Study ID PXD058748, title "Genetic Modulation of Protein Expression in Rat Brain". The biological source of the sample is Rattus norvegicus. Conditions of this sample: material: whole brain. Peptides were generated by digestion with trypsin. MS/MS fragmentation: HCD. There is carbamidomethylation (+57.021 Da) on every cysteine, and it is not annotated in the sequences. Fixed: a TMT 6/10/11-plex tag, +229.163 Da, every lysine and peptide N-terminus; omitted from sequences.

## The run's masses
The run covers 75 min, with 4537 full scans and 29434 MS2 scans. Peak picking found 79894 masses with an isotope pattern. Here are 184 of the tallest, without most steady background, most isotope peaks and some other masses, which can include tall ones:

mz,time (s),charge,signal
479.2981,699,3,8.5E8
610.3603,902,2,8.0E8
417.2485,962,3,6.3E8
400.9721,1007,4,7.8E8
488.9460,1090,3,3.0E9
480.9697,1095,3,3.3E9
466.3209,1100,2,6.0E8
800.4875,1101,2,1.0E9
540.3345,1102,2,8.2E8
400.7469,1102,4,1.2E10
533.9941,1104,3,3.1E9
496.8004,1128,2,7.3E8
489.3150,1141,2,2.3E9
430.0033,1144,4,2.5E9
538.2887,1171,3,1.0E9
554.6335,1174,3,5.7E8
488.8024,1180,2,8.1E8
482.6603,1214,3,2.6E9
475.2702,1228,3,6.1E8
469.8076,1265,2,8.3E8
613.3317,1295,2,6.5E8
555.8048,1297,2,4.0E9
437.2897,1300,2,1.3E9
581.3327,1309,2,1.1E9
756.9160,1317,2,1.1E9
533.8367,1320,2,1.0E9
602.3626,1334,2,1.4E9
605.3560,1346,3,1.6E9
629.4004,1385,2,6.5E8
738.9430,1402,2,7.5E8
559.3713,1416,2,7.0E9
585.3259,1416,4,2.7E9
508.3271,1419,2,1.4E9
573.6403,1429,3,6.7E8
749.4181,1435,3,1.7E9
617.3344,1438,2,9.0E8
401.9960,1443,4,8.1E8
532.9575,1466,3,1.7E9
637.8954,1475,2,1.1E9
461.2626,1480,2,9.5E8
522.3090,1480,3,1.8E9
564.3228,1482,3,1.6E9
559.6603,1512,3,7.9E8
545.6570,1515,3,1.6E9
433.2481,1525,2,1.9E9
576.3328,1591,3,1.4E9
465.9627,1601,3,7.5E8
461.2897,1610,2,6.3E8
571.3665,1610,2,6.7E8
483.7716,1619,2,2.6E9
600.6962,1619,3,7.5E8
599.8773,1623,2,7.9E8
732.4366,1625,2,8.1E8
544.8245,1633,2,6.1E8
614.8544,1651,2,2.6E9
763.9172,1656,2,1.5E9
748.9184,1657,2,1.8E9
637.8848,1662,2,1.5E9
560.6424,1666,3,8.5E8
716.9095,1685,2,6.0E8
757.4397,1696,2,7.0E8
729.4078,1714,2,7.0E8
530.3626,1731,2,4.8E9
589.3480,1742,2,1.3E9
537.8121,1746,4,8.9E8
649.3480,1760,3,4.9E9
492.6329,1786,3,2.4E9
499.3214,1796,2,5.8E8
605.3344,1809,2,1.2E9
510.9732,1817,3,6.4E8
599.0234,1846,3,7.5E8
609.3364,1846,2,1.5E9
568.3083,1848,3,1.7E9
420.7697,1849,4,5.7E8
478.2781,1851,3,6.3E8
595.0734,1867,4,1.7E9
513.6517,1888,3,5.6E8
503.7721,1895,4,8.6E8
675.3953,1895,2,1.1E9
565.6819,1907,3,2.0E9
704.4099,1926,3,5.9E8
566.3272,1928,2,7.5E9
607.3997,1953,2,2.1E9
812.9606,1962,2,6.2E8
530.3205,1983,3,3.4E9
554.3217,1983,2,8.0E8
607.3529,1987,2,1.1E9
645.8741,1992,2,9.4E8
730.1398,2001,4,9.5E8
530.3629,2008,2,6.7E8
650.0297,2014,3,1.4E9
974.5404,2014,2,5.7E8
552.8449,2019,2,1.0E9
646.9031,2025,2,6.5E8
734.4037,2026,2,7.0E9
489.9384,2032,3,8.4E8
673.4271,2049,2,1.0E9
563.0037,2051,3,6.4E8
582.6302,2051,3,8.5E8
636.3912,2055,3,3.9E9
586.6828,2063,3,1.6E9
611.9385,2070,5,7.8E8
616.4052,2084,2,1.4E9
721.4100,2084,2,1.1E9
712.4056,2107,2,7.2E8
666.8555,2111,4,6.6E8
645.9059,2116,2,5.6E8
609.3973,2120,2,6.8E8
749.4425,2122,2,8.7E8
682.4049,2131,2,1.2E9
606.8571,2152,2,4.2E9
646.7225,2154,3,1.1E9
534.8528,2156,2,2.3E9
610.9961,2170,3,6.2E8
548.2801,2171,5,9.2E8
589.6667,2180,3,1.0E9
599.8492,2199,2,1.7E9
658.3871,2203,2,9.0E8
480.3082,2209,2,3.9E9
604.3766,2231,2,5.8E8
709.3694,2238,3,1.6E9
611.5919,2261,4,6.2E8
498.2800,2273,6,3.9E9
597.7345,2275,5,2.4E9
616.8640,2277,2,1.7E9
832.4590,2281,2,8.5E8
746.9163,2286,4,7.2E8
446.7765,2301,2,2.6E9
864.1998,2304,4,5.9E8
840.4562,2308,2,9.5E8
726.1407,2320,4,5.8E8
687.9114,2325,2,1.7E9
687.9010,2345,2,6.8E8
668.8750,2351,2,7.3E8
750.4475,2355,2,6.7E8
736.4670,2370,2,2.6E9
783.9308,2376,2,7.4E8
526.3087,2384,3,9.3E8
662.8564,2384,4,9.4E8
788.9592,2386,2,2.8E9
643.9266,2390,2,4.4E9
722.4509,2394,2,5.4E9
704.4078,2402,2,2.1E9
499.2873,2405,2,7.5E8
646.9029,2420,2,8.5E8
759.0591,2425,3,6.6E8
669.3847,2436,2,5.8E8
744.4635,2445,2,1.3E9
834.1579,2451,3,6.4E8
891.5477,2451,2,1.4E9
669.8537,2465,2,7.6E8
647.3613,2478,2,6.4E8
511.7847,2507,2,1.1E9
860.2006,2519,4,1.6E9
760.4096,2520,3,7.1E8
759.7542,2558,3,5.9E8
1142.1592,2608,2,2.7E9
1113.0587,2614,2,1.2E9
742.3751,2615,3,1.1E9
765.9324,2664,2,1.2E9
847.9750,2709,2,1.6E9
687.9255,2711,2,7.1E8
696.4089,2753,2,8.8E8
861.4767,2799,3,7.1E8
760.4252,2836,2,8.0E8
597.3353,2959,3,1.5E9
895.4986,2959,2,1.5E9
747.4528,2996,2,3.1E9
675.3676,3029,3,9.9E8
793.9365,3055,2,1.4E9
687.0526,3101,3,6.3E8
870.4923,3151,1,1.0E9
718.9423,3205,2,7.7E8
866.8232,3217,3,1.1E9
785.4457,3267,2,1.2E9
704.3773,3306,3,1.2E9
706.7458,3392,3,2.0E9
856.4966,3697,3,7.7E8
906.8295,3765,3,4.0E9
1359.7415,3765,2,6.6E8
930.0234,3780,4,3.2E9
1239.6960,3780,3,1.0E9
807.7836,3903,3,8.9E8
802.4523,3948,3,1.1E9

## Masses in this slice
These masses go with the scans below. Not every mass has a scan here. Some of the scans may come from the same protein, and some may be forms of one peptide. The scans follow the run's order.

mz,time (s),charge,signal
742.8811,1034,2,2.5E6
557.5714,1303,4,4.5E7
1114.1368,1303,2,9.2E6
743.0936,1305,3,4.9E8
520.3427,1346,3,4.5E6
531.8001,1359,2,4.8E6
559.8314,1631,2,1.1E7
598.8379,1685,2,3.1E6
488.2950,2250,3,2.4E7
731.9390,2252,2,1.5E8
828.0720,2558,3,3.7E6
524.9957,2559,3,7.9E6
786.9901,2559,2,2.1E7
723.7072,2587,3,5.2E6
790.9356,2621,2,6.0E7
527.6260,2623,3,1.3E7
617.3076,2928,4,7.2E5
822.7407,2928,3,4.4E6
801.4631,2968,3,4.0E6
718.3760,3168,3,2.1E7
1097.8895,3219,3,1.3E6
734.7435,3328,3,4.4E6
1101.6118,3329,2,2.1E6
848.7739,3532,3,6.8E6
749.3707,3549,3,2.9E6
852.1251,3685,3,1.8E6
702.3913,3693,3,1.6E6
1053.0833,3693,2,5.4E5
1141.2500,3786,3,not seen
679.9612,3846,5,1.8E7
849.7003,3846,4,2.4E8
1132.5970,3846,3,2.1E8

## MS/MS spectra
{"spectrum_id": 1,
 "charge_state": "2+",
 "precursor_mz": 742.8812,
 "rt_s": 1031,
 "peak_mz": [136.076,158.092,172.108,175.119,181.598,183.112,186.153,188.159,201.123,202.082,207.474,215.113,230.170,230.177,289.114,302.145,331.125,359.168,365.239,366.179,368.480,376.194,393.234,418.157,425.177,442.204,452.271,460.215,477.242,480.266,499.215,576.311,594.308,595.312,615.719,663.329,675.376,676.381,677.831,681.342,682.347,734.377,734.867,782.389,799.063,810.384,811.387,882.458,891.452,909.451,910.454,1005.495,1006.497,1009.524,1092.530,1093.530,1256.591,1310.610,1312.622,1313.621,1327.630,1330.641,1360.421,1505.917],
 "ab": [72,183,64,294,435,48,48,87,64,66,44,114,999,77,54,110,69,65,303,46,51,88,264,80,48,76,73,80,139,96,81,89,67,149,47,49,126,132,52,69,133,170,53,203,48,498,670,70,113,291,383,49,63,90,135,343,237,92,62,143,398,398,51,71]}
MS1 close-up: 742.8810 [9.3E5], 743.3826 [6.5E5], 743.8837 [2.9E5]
Annotation: y1 175.119 | y4 376.194 | y5 477.242 | y6 576.311 | y7 675.376 | y9 891.452 | y10 1005.495 | y11 1092.530 | b1 393.234 | b2 480.266 | b3 594.308 | b4 681.342 | b5 810.384 | b6 909.451 | y1-17 158.092 | y2-17 215.113 | y3-17 302.145 | y4-17 359.168 | y5-17 460.215 | b4-18 663.329 | a1 365.239 | a2 452.271 | a5 782.389 | int. GSG 202.082 | int. SNS 289.114 | int. NSE 331.125 | int. SNSE 418.157 | immonium Y 136.076 | tag ion 230.170
Match: YSNSEVVTGSGR
P(correct): 99%
Other contenders: none

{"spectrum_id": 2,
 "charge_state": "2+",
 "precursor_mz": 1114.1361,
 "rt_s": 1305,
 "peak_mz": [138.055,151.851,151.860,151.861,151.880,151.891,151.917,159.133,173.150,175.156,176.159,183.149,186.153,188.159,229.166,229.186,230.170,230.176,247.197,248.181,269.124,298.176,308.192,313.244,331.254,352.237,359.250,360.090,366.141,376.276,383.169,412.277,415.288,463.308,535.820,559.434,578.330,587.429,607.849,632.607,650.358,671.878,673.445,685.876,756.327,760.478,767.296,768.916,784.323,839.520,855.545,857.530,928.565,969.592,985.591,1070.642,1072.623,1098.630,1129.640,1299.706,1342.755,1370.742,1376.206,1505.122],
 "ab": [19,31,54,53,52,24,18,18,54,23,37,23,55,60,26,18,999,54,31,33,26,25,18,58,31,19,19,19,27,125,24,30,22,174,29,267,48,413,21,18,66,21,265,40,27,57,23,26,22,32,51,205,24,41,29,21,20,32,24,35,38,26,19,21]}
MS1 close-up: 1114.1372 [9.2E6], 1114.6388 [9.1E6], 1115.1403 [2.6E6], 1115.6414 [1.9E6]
Annotation: y1 376.276 | y2 463.308 | y4 673.445 | y5 760.478 | y6 857.530 | y7 928.565 | y8 985.591 | y9 1072.623 | y10 1129.640 | b1 587.429 | b4 855.545 | b5 969.592 | b6 1098.630 | b9 1299.706 | b9^2+ 650.358 | b10 1370.742 | b10^2+ 685.876 | y1-17 359.250 | y6-18 839.520 | b12-18^2+ 768.916 | a1 559.434 | a6 1070.642 | a10 1342.755 | int. PGN 269.124 | int. SPL 298.176 | int. PGNN 383.169 | tag ion 230.170
Match: KPGNNEGSGAPSPLSK
P(correct): 99%
Other contenders: none

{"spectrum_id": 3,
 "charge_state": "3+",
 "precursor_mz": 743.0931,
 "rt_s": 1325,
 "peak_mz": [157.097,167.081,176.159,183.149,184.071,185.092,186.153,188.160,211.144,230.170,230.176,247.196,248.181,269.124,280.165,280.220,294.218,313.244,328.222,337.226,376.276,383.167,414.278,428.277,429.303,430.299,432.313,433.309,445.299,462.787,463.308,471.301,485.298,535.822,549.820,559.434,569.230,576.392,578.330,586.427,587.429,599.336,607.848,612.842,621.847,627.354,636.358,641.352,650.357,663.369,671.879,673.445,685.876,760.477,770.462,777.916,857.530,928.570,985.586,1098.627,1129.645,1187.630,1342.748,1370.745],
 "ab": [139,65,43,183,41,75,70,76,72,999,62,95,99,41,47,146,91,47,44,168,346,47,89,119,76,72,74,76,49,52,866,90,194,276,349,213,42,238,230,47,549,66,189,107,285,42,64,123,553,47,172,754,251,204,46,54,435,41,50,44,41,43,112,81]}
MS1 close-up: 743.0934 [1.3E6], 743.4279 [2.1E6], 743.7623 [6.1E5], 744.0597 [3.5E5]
The same neutral mass as scan 2, at another charge and at about the same time. The peaks in common include scan 2's y1, y2, y4, y5, y6, y7, y8 and y10.
Annotation: y1 376.276 | y2 463.308 | y3 576.392 | y4 673.445 | y4^2+ 337.226 | y5 760.477 | y6 857.530 | y7 928.570 | y8 985.586 | y10 1129.645 | b1 587.429 | b1^2+ 294.218 | b4^2+ 428.277 | b5^2+ 485.298 | b6 1098.627 | b6^2+ 549.820 | b7^2+ 578.330 | b8^2+ 621.847 | b9^2+ 650.357 | b10 1370.745 | b10^2+ 685.876 | b12^2+ 777.916 | y2-18 445.299 | y4-18^2+ 328.222 | b8-18^2+ 612.842 | b9-18^2+ 641.352 | a1 559.434 | a10 1342.748 | int. PS-28 157.097 | int. PS-18 167.081 | int. PL-28 183.149 | int. PS 185.092 | int. PL 211.144 | int. PGN 269.124 | int. PGNN 383.167 | int. PGNNEG 569.230 | tag ion 230.170
Match: KPGNNEGSGAPSPLSK
P(correct): 99%
Other contenders: none

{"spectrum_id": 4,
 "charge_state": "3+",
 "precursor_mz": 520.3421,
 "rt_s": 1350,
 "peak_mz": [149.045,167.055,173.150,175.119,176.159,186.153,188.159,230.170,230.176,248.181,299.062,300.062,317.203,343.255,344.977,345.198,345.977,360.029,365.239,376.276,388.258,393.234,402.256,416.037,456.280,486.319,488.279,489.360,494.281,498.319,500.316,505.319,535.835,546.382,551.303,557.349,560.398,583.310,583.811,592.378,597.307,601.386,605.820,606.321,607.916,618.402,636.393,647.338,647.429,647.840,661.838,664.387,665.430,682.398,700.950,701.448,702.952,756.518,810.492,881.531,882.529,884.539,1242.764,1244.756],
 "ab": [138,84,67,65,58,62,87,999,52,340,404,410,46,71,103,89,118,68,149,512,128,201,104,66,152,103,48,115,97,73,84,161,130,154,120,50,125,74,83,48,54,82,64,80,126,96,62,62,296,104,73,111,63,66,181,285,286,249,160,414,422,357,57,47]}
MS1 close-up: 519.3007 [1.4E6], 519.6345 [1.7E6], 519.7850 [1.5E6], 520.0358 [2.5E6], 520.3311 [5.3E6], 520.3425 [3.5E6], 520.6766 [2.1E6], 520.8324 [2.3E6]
Annotation: y1 376.276 | y2 489.360 | y3 560.398 | y5 756.518 | y7^2+ 607.916 | b1 345.198 | b3^2+ 402.256 | b5^2+ 500.316 | b6^2+ 535.835 | b7^2+ 592.378 | a1 317.203 | tag ion 230.170
Match: DTKPVALK
P(correct): 99%
Other contenders: none

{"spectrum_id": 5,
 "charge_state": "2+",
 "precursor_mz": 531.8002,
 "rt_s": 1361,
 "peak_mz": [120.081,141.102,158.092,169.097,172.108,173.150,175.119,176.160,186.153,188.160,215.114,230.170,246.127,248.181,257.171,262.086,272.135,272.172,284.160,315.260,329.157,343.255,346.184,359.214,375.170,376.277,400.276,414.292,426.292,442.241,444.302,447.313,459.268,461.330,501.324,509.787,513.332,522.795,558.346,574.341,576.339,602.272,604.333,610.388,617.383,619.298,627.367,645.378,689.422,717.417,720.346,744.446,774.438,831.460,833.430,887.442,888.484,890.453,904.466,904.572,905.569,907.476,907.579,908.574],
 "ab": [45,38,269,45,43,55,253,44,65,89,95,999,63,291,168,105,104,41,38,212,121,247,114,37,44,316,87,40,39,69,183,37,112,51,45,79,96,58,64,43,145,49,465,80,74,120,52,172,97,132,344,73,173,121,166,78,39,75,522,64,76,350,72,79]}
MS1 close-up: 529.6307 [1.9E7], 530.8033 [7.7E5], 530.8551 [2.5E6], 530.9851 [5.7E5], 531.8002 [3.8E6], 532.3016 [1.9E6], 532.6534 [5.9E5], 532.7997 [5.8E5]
Annotation: y1 175.119 | y4 346.184 | y5 459.268 | y6 619.298 | y7 720.346 | b1 343.255 | b2 444.302 | b3 604.333 | b4 717.417 | b5 774.438 | b6 831.460 | b7 888.484 | y1-17 158.092 | y2-17 215.114 | y3-17 272.135 | y4-17 329.157 | y5-17 442.241 | y6-17 602.272 | b2-18 426.292 | a1 315.260 | a3 576.339 | a4 689.422 | prec-18^2+ 522.795 | int. TC 262.086 | int. TCL 375.170 | tag ion 230.170
Match: LTCLGGGR
P(correct): 99%
Other contenders: none

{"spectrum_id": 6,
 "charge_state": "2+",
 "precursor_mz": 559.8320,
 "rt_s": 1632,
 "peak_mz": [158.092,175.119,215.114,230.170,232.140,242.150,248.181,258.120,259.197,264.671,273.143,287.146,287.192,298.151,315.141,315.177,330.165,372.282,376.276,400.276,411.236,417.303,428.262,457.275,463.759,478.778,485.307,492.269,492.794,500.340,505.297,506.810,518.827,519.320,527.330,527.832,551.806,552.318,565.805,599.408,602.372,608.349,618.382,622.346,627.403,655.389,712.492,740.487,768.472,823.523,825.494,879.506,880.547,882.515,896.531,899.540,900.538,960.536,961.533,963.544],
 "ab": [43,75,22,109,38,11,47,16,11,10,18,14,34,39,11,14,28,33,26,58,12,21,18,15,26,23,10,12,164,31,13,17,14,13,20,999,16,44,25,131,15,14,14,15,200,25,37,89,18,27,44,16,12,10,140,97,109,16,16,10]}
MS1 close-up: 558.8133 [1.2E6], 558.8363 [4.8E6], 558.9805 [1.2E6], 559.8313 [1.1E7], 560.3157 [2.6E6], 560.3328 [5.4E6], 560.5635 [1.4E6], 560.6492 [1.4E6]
Annotation: y1 175.119 | y2 232.140 | b1 287.192 | b2 400.276 | b4 627.403 | b5 740.487 | y1-17 158.092 | y2-17 215.114 | y3-64 315.177 | y4-64 428.262 | y5-64 527.330 | y6-64 655.389 | y7-64 768.472 | b6-64 823.523 | b7-64 880.547 | a1 259.197 | a2 372.282 | a3 500.340 | a4 599.408 | a5 712.492 | prec-64^2+ 527.832 | tag ion 230.170
Match: GLQVLM(+15.99)GR
P(correct): 99%
Other contenders: none

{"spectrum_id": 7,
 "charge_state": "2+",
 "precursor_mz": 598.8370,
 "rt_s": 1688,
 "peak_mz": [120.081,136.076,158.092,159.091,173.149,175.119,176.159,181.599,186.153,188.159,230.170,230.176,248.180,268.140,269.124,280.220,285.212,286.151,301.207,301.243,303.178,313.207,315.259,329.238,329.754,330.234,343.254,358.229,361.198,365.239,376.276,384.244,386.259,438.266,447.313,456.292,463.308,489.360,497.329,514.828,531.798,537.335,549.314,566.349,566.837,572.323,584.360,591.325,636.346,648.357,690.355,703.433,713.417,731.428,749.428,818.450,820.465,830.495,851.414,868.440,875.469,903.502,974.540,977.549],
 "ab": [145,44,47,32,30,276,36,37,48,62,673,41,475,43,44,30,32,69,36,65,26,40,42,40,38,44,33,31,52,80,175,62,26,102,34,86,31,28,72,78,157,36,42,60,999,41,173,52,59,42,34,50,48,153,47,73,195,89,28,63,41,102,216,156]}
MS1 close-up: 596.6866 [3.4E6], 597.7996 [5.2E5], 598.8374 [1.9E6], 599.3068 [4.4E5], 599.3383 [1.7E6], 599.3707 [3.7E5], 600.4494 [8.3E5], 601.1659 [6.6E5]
Annotation: y1 175.119 | y2 303.178 | y4 549.314 | y5 636.346 | y6 749.428 | y7 820.465 | b4 648.357 | y1-17 158.092 | y2-17 286.151 | b2-64 384.244 | b3-64 497.329 | b4-64 584.360 | b5-64 731.428 | b6-64 830.495 | prec-64^2+ 566.837 | immonium F 120.081 | tag ion 230.170
Match: M(+15.99)ALSFVQR
P(correct): 99%
Other contenders: none

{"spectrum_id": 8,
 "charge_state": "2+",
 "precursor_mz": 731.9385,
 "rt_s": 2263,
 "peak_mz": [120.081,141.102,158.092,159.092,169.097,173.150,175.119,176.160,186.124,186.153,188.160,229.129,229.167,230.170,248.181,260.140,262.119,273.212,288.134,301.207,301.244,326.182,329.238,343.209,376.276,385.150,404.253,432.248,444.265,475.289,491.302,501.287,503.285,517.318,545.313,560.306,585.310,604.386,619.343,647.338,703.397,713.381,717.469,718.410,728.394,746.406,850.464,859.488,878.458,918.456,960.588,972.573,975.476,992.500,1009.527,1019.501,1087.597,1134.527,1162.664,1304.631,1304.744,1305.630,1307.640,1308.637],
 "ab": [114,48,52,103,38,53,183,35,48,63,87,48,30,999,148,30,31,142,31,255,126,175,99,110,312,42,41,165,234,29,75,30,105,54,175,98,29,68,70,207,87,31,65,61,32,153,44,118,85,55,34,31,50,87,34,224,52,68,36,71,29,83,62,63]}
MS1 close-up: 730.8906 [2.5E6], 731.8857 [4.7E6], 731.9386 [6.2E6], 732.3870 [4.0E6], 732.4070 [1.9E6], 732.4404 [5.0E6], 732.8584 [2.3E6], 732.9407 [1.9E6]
Annotation: y1 376.276 | y2 491.302 | y3 604.386 | y4 717.469 | y7 960.588 | y9 1162.664 | b1 301.207 | b2 432.248 | b3 503.285 | b4 560.306 | b5 647.338 | b6 746.406 | b7 859.488 | b8 972.573 | b9 1087.597 | b6-18 728.394 | a1 273.212 | a2 404.253 | a3 475.289 | a5 619.343 | a6 718.410 | tag ion 230.170
Match: AMAGSVLLDK
P(correct): 99%
Other contenders: none

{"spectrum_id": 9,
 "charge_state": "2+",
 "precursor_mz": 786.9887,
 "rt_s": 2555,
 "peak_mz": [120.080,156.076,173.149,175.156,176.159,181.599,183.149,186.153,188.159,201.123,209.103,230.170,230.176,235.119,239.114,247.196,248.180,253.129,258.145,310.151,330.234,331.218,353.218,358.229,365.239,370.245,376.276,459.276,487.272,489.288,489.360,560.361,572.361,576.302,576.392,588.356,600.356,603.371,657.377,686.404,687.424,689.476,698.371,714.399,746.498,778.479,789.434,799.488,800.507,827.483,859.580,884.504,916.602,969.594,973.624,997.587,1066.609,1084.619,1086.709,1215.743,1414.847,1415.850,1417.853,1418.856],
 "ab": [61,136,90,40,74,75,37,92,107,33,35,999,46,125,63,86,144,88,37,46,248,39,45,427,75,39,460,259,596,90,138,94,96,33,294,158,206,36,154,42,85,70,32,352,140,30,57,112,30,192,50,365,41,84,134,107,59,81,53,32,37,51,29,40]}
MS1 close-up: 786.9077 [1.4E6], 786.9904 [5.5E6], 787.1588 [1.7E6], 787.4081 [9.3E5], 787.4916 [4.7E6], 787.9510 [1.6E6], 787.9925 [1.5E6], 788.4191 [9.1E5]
Annotation: y1 376.276 | y2 489.360 | y3 576.392 | y4 689.476 | y5 746.498 | y6 859.580 | y7 916.602 | y8 973.624 | y9 1086.709 | y10 1215.743 | b1 358.229 | b2 487.272 | b3 600.356 | b4 657.377 | b5 714.399 | b6 827.483 | b7 884.504 | b8 997.587 | b9 1084.619 | y5-17^2+ 365.239 | b9-18 1066.609 | a1 330.234 | a2 459.276 | a3 572.361 | a5 686.404 | a6 799.488 | a8 969.594 | prec-17^2+ 778.479 | int. IS 201.123 | int. GIS 258.145 | tag ion 230.170
Match: QELGGLGISIK
P(correct): 99%
Other contenders: none

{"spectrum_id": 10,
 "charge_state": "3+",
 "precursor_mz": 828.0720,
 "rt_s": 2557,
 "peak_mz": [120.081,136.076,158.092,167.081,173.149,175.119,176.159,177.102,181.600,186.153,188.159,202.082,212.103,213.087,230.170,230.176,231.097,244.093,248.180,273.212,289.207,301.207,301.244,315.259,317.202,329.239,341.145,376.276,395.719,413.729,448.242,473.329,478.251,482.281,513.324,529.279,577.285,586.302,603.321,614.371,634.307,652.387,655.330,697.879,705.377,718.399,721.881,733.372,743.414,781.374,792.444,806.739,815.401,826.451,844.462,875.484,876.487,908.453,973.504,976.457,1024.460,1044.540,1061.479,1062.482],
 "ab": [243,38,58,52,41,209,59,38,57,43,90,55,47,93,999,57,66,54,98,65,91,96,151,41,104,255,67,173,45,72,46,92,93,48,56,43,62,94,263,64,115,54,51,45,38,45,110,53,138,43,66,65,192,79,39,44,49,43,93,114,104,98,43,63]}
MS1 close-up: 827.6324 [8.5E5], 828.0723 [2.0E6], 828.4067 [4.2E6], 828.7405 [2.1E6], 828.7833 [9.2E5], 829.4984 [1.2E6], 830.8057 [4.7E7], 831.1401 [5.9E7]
Annotation: y1 175.119 | y5 603.321 | y7 815.401 | b1 317.202 | b2 448.242 | b3 577.285 | b4 634.307 | b5 781.374 | b7 1024.460 | y1-17 158.092 | a1 289.207 | prec-64^3+ 806.739 | int. PDQ 341.145 | immonium F 120.081 | tag ion 230.170
Match: SMEGFQDLLNM(+15.99)RPDQSNVR
P(correct): 99%
Other contenders: none

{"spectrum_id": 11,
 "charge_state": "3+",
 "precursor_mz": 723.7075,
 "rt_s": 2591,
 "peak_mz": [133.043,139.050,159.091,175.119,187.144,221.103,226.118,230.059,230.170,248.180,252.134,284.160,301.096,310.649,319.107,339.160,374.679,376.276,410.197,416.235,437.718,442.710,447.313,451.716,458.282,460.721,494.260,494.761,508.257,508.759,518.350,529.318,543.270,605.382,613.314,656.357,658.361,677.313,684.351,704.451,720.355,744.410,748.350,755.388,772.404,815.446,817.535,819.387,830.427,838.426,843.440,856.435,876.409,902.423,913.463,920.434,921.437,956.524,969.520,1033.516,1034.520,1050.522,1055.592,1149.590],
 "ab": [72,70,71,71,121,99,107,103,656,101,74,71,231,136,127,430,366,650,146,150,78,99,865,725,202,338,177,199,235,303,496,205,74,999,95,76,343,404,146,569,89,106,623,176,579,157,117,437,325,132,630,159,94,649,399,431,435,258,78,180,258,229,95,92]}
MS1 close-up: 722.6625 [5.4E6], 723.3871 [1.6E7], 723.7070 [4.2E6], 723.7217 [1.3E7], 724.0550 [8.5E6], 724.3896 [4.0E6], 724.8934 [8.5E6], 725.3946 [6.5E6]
Annotation: y1 175.119 | y8 830.427 | b2 458.282 | b3 529.318 | b4 658.361 | b5 772.404 | b6 843.440 | b7 956.524 | b8 1055.592 | y9-64 913.463 | y10-64 1050.522 | y11-64 1149.590 | a5 744.410 | a6 815.446 | immonium W 159.091 | tag ion 230.170
Match: LDAENAIVHM(+15.99)GGQWLGGR
P(correct): 99%
Other contenders: none

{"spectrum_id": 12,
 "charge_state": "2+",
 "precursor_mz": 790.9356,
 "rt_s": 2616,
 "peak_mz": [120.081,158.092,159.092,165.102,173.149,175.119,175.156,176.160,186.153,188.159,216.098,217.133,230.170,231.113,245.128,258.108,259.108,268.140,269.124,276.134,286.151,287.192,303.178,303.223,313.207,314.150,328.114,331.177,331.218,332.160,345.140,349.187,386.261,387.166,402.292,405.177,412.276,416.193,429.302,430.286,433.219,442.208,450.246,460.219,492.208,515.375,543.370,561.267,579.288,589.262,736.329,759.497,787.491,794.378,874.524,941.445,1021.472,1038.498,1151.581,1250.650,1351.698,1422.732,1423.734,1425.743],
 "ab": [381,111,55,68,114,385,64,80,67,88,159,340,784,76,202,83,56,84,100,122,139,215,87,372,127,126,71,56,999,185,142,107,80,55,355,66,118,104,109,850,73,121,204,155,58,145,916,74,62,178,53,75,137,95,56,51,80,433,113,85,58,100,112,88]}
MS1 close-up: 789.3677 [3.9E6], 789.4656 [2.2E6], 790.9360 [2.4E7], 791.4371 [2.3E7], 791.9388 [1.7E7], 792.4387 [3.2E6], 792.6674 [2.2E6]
Annotation: y1 175.119 | y2 303.178 | y3 450.246 | y4 579.288 | y6 794.378 | y7 941.445 | y8 1038.498 | y9 1151.581 | y10 1250.650 | b1 331.218 | b2 430.286 | b3 543.370 | b5 787.491 | b6 874.524 | y1-17 158.092 | y2-17 286.151 | y3-17 433.219 | y8-17 1021.472 | b2-18 412.276 | a1 303.223 | a2 402.292 | a3 515.375 | a5 759.497 | int. SQ 216.098 | int. PF-28 217.133 | int. PF 245.128 | int. QE 258.108 | int. FQ 276.134 | int. PFS-18 314.150 | int. PFS 332.160 | int. SQE 345.140 | int. QEF-18 387.166 | int. QEF 405.177 | int. PFSQ 460.219 | int. FSQE 492.208 | int. PFSQE 589.262 | int. PFSQEF 736.329 | immonium F 120.081 | tag ion 230.170
Match: TVLPFSQEFQR
P(correct): 99%
Other contenders: none

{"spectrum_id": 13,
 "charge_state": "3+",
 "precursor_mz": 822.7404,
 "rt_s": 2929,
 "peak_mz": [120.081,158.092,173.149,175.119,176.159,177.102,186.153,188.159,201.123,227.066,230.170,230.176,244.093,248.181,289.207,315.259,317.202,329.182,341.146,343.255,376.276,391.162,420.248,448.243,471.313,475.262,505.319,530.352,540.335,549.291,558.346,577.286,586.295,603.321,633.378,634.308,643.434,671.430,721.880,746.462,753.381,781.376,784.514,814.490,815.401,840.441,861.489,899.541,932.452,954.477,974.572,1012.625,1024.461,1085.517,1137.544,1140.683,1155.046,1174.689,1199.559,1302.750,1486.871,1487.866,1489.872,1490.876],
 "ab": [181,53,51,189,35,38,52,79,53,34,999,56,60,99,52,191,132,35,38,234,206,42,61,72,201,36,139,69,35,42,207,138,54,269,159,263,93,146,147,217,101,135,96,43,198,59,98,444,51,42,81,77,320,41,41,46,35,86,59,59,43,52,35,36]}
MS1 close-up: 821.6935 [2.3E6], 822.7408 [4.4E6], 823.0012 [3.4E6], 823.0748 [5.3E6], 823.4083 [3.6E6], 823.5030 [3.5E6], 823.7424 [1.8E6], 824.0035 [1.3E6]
Relative to scan 10, this peptide measures about 15.99 Da lighter. The peaks in common include that scan's b2, b3, b4, b5, b7, y1, y5 and y7.
Annotation: y1 175.119 | y4 475.262 | y5 603.321 | y7 815.401 | y12^2+ 721.880 | b1 317.202 | b2 448.243 | b3 577.286 | b4 634.308 | b5 781.376 | b7 1024.461 | b8 1137.544 | b14^2+ 932.452 | y1-17 158.092 | y5-17 586.295 | y8-17 954.477 | y9-17 1085.517 | y10-17 1199.559 | a1 289.207 | a2 420.248 | a3 549.291 | a5 753.381 | int. PDQ 341.146 | int. FQD 391.162 | immonium F 120.081 | tag ion 230.170
Match: SMEGFQDLLNMRPDQSNVR
P(correct): 99%
Other contenders: none

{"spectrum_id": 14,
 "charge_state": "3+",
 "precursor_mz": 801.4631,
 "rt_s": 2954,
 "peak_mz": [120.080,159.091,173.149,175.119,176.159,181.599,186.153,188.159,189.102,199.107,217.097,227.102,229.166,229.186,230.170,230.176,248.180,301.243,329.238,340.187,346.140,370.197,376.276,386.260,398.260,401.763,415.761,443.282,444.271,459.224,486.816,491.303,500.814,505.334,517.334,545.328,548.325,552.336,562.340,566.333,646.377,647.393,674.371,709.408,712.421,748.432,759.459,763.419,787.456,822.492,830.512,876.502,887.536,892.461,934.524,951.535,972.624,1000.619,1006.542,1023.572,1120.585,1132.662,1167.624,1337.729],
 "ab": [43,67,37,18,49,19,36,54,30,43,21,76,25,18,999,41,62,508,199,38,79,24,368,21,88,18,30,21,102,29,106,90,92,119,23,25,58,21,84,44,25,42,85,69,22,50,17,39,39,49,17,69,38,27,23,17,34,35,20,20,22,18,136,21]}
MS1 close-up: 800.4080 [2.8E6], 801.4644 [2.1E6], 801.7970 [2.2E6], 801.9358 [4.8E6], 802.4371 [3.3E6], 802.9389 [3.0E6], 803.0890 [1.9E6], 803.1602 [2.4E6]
Annotation: y1 376.276 | y2 491.303 | y3 548.325 | y4 647.393 | b3 830.512 | b3^2+ 415.761 | b4 887.536 | b4^2+ 444.271 | b5 1000.619 | b5^2+ 500.814 | b6^2+ 566.333 | b9-18^2+ 763.419 | a5 972.624 | int. PEL 340.187 | immonium W 159.091 | tag ion 230.170
Match: KNEGLMWPELVVGDK
P(correct): 99%
Other contenders: none

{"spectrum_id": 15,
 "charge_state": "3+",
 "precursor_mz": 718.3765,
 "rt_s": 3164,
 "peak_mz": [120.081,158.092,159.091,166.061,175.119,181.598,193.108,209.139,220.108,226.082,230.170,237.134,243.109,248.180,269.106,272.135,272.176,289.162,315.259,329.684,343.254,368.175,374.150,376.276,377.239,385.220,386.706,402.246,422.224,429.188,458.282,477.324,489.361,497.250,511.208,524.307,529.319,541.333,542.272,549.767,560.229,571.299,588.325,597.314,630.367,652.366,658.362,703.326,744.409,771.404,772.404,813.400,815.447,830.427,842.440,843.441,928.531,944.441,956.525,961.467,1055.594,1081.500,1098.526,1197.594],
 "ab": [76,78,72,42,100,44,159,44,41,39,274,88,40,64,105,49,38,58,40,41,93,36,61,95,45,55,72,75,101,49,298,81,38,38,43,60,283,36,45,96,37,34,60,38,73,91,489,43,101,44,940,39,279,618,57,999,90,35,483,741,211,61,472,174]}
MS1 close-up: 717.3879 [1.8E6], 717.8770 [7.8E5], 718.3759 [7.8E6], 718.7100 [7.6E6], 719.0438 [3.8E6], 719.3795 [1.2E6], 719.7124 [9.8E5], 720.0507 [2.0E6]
Against scan 11, the neutral mass is about 15.99 Da lighter. Recurring here: that scan's b3, b4, b5, b6, b7, b8, y1 and y8.
Annotation: y1 175.119 | y3 289.162 | y4 402.246 | y5 588.325 | y8 830.427 | y9 961.467 | y10 1098.526 | y10^2+ 549.767 | y11 1197.594 | y15^3+ 542.272 | b1 343.254 | b2 458.282 | b3 529.319 | b4 658.362 | b5 772.404 | b6 843.441 | b7 956.525 | b8 1055.594 | y1-17 158.092 | y3-17 272.135 | y4-17 385.220 | y5-17 571.299 | y8-17 813.400 | y9-17 944.441 | y10-17 1081.500 | a1 315.259 | a4 630.367 | a5 744.409 | a6 815.447 | a7 928.531 | int. VH-28 209.139 | int. VH 237.134 | int. GGQ 243.109 | int. HM 269.106 | int. VHM 368.175 | int. MGGQ 374.150 | int. GGQW 429.188 | immonium W 159.091 | tag ion 230.170
Match: LDAENAIVHMGGQWLGGR
P(correct): 99%
Other contenders: none

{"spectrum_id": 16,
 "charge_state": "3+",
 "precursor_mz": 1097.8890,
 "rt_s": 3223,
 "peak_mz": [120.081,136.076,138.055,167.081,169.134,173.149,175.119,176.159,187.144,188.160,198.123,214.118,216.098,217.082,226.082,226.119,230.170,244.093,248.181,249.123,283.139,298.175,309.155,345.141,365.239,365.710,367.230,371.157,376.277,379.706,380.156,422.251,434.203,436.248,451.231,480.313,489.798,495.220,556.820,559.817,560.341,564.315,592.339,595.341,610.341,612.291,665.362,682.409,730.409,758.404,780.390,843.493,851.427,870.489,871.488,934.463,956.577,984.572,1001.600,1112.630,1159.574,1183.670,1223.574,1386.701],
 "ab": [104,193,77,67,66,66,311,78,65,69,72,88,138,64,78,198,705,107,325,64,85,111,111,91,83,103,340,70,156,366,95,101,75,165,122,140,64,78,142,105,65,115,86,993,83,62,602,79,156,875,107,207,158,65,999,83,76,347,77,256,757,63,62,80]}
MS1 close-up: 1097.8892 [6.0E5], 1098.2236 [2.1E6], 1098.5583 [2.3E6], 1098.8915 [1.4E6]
Annotation: y1 175.119 | y3 451.231 | y3^2+ 226.119 | y4 564.315 | y5 665.362 | y6 780.390 | y7 851.427 | y10 1223.574 | y10^2+ 612.291 | b1 367.230 | b2 480.313 | b3 595.341 | b3^2+ 298.175 | b4 758.404 | b4^2+ 379.706 | b5 871.488 | b5^2+ 436.248 | b6 984.572 | b7 1112.630 | b7^2+ 556.820 | b8 1183.670 | b8^2+ 592.339 | y3-17 434.203 | y8-64 934.463 | y10-64 1159.574 | y12-64 1386.701 | a4 730.409 | a5 843.493 | a6 956.577 | int. NV 214.118 | int. TN 216.098 | int. DT 217.082 | int. NE-18 226.082 | int. NE 244.093 | int. TNE 345.141 | immonium F 120.081 | immonium Y 136.076 | tag ion 230.170
Match: HLDYLIQATNETNVNIPQM(+15.99)ADTLFER
P(correct): 99%
Other contenders: none

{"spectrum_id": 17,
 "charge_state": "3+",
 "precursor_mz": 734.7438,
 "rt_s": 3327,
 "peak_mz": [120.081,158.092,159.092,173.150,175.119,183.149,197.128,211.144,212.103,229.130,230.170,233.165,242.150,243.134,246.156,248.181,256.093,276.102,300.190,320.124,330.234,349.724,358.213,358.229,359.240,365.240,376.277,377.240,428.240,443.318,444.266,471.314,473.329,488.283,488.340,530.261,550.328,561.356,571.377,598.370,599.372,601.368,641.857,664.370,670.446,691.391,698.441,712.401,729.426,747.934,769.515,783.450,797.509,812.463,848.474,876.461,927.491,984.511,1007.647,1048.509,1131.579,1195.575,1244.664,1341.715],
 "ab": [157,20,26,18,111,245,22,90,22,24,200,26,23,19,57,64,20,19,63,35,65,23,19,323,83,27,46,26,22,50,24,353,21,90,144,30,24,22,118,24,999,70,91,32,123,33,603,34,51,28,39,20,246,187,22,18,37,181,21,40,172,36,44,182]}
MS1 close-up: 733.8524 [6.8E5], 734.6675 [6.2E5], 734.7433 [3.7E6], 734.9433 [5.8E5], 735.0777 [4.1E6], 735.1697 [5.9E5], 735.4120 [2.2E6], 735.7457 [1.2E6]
Annotation: y1 175.119 | y2 246.156 | y3 359.240 | y4 488.283 | y5 601.368 | y6 729.426 | y7 876.461 | y9 1048.509 | y10 1195.575 | b1 358.229 | b2 471.314 | b3 599.372 | b4 698.441 | b5 797.509 | b7 1007.647 | y1-17 158.092 | y2-17 229.130 | y6-17 712.401 | y7-64 812.463 | y8-64 927.491 | y9-64 984.511 | y10-64 1131.579 | y11-64 1244.664 | y12-64 1341.715 | a1 330.234 | a2 443.318 | a3 571.377 | a4 670.446 | a5 769.515 | int. PL-28 183.149 | int. VP 197.128 | int. PL 211.144 | int. LQ 242.150 | int. IE 243.134 | int. M(+15.99)Q 276.102 | int. FGD 320.124 | int. PLF 358.213 | int. PLFGD 530.261 | immonium F 120.081 | tag ion 230.170
Match: QLQVVPLFGDM(+15.99)QIELAR
P(correct): 99%
Other contenders: none

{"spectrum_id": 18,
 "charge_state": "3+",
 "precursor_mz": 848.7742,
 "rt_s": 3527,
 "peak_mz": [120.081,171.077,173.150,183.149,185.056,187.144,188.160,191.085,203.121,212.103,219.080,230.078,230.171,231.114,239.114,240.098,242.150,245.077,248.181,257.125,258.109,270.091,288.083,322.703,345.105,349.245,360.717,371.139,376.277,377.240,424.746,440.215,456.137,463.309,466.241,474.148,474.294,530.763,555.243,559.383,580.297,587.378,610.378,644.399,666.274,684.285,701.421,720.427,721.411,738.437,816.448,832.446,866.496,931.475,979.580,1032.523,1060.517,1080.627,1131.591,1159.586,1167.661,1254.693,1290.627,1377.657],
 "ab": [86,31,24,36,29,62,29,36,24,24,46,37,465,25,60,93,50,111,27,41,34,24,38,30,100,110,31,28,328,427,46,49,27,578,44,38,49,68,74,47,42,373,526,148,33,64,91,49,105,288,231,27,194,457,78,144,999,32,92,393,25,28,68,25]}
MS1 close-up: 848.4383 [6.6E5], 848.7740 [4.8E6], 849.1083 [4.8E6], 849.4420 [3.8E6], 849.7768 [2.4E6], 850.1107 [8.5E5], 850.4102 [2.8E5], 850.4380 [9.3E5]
Annotation: y1 376.277 | y2 463.309 | y3 610.378 | y4 738.437 | y5 866.496 | y6 979.580 | y7 1080.627 | y8 1167.661 | y9 1254.693 | b1 377.240 | b2 474.294 | b3 587.378 | b4 644.399 | b5 701.421 | b6 816.448 | b7 931.475 | b8 1060.517 | b9 1159.586 | b10 1290.627 | b11 1377.657 | y4-18 720.427 | y4-17 721.411 | y4-18^2+ 360.717 | y5-18^2+ 424.746 | a1 349.245 | a3 559.383 | a8 1032.523 | a9 1131.591 | int. MS-28 191.085 | int. MS 219.080 | int. GGD 230.078 | int. LQ 242.150 | int. DE 245.077 | int. QQ 257.125 | int. GDD 288.083 | int. GGDD 345.105 | int. PLGGD 440.215 | int. PLGGDD 555.243 | immonium F 120.081 | tag ion 230.171
Match: FPLGGDDEVMSSTLQQFSK
P(correct): 99%
Other contenders: none

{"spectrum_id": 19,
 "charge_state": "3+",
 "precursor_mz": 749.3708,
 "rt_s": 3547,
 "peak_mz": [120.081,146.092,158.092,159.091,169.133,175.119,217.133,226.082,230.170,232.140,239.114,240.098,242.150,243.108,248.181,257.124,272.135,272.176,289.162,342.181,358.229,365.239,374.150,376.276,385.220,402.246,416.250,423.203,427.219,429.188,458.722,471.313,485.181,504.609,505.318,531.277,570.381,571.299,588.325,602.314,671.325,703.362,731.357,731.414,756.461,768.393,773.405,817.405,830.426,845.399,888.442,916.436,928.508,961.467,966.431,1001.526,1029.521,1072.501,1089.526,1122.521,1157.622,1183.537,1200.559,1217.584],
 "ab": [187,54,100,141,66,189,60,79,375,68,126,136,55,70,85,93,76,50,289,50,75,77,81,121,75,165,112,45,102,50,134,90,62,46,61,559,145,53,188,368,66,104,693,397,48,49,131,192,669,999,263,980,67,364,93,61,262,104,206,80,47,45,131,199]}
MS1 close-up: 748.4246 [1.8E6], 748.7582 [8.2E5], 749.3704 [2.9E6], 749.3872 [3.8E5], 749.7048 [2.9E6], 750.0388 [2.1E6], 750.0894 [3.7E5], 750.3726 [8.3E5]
Annotation: y1 175.119 | y2 232.140 | y3 289.162 | y4 402.246 | y5 588.325 | y7 773.405 | y8 830.426 | y9 961.467 | y10 1089.526 | y11 1217.584 | b1 416.250 | b2 531.277 | b3 602.314 | b4 731.357 | b5 845.399 | b6 916.436 | b7 1029.521 | y1-17 158.092 | y3-17 272.135 | y4-17 385.220 | y5-17 571.299 | y10-17 1072.501 | y11-17 1200.559 | a4 703.362 | a5 817.405 | a6 888.442 | a7 1001.526 | int. IQ 242.150 | int. GGQ 243.108 | int. QQ 257.124 | int. QMGG 374.150 | int. GGQW 429.188 | immonium W 159.091 | tag ion 230.170
Match: WDAENAIQQMGGQWLGGR
P(correct): 99%
Other contenders: none

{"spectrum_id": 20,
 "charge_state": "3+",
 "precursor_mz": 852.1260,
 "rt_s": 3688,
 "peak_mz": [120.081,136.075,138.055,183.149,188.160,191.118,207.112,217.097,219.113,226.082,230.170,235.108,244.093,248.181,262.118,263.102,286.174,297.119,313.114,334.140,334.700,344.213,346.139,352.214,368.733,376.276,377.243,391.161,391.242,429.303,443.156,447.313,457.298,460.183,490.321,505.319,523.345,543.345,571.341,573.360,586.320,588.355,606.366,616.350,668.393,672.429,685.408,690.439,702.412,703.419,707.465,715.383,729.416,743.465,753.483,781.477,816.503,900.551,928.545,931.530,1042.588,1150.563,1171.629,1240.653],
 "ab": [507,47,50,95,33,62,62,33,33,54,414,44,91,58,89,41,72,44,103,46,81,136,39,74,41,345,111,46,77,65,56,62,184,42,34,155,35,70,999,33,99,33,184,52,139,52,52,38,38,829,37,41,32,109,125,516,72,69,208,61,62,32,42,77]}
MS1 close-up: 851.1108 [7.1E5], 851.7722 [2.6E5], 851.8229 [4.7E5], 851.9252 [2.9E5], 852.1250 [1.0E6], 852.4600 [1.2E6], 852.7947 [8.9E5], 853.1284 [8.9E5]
Annotation: y1 376.276 | y2 505.319 | y3 606.366 | y4 703.419 | y4^2+ 352.214 | y5 816.503 | y6 931.530 | b1 344.213 | b2 457.298 | b3 571.341 | b4 668.393 | b5 781.477 | b6 928.545 | b7 1042.588 | b8 1171.629 | y3-18 588.355 | y4-18 685.408 | b9-18 1240.653 | a2 429.303 | a3 543.345 | a5 753.483 | a6 900.551 | int. FA-28 191.118 | int. SF-28 207.112 | int. SF-18 217.097 | int. FA 219.113 | int. NE-18 226.082 | int. SF 235.108 | int. NE 244.093 | int. FN 262.118 | int. FD 263.102 | int. AFD 334.140 | int. FNE 391.161 | immonium F 120.081 | tag ion 230.170
Match: NLNPIFNESFAFDIPTEK
P(correct): 99%
Other contenders: none

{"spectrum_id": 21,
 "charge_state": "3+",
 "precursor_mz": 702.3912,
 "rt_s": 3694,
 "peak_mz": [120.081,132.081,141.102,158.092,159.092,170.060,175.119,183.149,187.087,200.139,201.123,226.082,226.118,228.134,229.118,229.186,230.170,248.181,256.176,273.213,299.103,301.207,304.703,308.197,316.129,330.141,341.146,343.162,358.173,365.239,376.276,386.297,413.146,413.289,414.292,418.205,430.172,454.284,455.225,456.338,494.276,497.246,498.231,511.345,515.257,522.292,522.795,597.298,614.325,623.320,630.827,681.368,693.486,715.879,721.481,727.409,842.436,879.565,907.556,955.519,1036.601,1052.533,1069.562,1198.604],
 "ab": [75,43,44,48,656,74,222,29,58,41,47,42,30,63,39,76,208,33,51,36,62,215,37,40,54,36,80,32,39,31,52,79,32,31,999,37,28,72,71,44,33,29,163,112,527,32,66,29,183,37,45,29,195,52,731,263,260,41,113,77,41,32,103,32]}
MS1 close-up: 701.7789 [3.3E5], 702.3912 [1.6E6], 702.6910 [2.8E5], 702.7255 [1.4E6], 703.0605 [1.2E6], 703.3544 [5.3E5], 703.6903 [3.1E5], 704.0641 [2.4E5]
Annotation: y1 175.119 | y4 418.205 | y5 515.257 | y6 614.325 | y7 727.409 | y8 842.436 | y9 955.519 | y10 1069.562 | y11 1198.604 | b1 301.207 | b2 414.292 | b3 511.345 | b5 721.481 | b6 907.556 | b7 1036.601 | y1-17 158.092 | y3-17 330.141 | y5-18 497.246 | y5-17 498.231 | y6-17 597.298 | y10-17 1052.533 | a1 273.213 | a2 386.297 | a5 693.486 | a6 879.565 | int. NL-28 200.139 | int. LD-28 201.123 | int. PAG 226.118 | int. NL 228.134 | int. LD 229.118 | int. LPP 308.197 | int. WE 316.129 | int. PAGD 341.146 | int. NLD 343.162 | int. WEN 430.172 | int. PPLW 494.276 | int. PPLWE 623.320 | immonium W 159.092 | tag ion 230.170
Match: ALPPLWENLDLVPAGDR
P(correct): 99%
Other contenders: none

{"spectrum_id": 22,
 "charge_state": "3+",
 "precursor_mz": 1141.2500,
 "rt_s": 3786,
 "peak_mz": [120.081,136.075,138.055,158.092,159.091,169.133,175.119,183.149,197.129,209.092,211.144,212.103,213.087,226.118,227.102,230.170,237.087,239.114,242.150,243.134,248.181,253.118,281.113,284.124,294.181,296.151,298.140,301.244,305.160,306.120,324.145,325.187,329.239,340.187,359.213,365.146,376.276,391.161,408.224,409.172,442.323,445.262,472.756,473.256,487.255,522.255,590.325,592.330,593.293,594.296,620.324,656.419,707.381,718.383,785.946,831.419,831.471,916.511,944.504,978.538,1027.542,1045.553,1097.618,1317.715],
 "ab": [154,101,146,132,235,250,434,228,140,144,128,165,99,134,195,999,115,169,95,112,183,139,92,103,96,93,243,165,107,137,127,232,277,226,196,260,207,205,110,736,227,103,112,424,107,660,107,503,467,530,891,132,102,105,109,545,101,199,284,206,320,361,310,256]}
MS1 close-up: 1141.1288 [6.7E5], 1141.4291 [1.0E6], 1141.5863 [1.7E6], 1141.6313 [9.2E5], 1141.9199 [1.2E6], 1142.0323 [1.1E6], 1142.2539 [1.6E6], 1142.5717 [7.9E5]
Annotation: y1 175.119 | y6 590.325 | y7 718.383 | y8 831.471 | y9 978.538 | y12 1317.715 | b1 359.213 | b2 473.256 | b3 620.324 | b5 831.419 | b6 944.504 | b7 1045.553 | y1-17 158.092 | a2 445.262 | a3 592.330 | a6 916.511 | int. EGP 284.124 | int. PNL 325.187 | int. PLE 340.187 | int. PLEF 487.255 | immonium F 120.081 | immonium W 159.091 | tag ion 230.170
Match: ENFPNLTHWEGPEPVQPLEFLQTSLGGR
P(correct): 90%
Other contenders: none

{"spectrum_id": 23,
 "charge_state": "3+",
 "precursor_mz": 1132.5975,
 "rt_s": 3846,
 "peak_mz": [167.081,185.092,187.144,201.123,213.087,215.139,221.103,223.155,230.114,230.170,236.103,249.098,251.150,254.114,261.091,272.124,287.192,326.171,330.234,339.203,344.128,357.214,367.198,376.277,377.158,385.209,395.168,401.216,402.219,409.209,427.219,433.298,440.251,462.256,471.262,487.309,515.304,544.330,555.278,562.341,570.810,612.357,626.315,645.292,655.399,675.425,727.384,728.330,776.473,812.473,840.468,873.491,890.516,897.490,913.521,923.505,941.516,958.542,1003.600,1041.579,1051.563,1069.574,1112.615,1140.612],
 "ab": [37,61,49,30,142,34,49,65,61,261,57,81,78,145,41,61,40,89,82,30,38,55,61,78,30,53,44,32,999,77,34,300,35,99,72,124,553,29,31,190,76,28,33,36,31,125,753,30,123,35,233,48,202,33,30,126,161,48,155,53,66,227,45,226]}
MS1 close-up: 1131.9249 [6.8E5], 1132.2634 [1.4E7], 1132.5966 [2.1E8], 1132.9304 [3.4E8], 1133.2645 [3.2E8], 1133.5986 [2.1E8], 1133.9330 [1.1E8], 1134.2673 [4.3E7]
Annotation: y1 376.277 | y2 433.298 | y3 562.341 | y4 675.425 | y5 776.473 | y6 890.516 | y7 1003.600 | b1 287.192 | b2 402.219 | b3 515.304 | b4 612.357 | b5 727.384 | b6 840.468 | b7 941.516 | b8 1069.574 | b9 1140.612 | y3-18 544.330 | y6-17 873.491 | b7-18 923.505 | b8-18 1051.563 | a3 487.309 | a6 812.473 | a7 913.521 | a8 1041.579 | a9 1112.615 | int. PS-18 167.081 | int. PS 185.092 | int. LT-28 187.144 | int. SL 201.123 | int. PD 213.087 | int. LT 215.139 | int. HL-28 223.155 | int. TQ 230.114 | int. HL 251.150 | int. PSS-18 254.114 | int. ME 261.091 | int. PSS 272.124 | int. DIP 326.171 | int. EQH-18 377.158 | int. PSSL 385.209 | int. EQH 395.168 | int. PDLT 427.219 | int. PDLTQ 555.278 | int. PDLTQA 626.315 | int. PSSLME 645.292 | tag ion 230.170
Match: GDIPDLTQAPSSLMETLEQHLNTLEGK
P(correct): 99%
Other contenders: none

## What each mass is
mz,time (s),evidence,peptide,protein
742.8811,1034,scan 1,YSNSEVVTGSGR,a variant or close relative of Cyfip2
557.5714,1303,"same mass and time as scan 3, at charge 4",KPGNNEGSGAPSPLSK,Snap91
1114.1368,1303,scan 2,KPGNNEGSGAPSPLSK,Snap91
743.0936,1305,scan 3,KPGNNEGSGAPSPLSK,Snap91
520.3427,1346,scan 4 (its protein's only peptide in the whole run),DTKPVALK,Cdk12 (rests on one peptide)
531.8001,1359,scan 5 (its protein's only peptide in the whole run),LTCLGGGR,Csmd1 (rests on one peptide)
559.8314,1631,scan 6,GLQVLM(+15.99)GR,Cyfip2
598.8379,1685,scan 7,M(+15.99)ALSFVQR,Gps1
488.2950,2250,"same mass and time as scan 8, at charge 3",AMAGSVLLDK,Cyfip2
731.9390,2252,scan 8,AMAGSVLLDK,Cyfip2
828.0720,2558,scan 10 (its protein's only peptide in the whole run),SMEGFQDLLNM(+15.99)RPDQSNVR,Slc12a6 (rests on one peptide)
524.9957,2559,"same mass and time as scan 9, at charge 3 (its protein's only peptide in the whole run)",QELGGLGISIK,Sntb1 (rests on one peptide)
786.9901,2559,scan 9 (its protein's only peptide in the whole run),QELGGLGISIK,Sntb1 (rests on one peptide)
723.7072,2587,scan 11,LDAENAIVHM(+15.99)GGQWLGGR,Tial1
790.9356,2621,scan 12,TVLPFSQEFQR,a variant or close relative of Cyfip2
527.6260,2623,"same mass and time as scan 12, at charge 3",TVLPFSQEFQR,a variant or close relative of Cyfip2
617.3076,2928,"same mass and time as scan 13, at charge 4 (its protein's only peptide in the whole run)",SMEGFQDLLNMRPDQSNVR,Slc12a6 (rests on one peptide)
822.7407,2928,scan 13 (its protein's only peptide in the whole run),SMEGFQDLLNMRPDQSNVR,Slc12a6 (rests on one peptide)
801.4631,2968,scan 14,KNEGLMWPELVVGDK,Nudcd1
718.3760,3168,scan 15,LDAENAIVHMGGQWLGGR,Tial1
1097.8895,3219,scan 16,HLDYLIQATNETNVNIPQM(+15.99)ADTLFER,Snap91
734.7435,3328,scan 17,QLQVVPLFGDM(+15.99)QIELAR,Cyfip2
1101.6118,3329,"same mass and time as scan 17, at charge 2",QLQVVPLFGDM(+15.99)QIELAR,Cyfip2
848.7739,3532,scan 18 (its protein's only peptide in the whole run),FPLGGDDEVMSSTLQQFSK,Appl1 (rests on one peptide)
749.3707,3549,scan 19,WDAENAIQQMGGQWLGGR,a variant or close relative of Tial1
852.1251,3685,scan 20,NLNPIFNESFAFDIPTEK,Syt7
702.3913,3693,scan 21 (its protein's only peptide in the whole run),ALPPLWENLDLVPAGDR,Ca5b (rests on one peptide)
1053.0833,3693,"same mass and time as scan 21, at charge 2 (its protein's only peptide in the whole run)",ALPPLWENLDLVPAGDR,Ca5b (rests on one peptide)
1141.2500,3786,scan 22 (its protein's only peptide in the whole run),ENFPNLTHWEGPEPVQPLEFLQTSLGGR,Flywch1 (rests on one peptide)
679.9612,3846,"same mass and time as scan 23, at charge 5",GDIPDLTQAPSSLMETLEQHLNTLEGK,Snap91
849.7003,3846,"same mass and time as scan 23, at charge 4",GDIPDLTQAPSSLMETLEQHLNTLEGK,Snap91
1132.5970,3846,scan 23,GDIPDLTQAPSSLMETLEQHLNTLEGK,Snap91

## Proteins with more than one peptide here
- Scans 1, 6, 8, 12 and 17: 5 peptides of Cytoplasmic FMR1-interacting protein (Cyfip2, A0A0G2JT63) or of its close relatives.
- Scans 2, 3, 16 and 23: 3 peptides of Clathrin coat assembly protein AP180 (Snap91, Q05140). These scans cover residues 41-66 and 262-304 of its 915 residues.
- Scans 11, 15 and 19: 2 peptides of Nucleolysin TIAR (Tial1, A0A9K3Y710) or of its close relatives.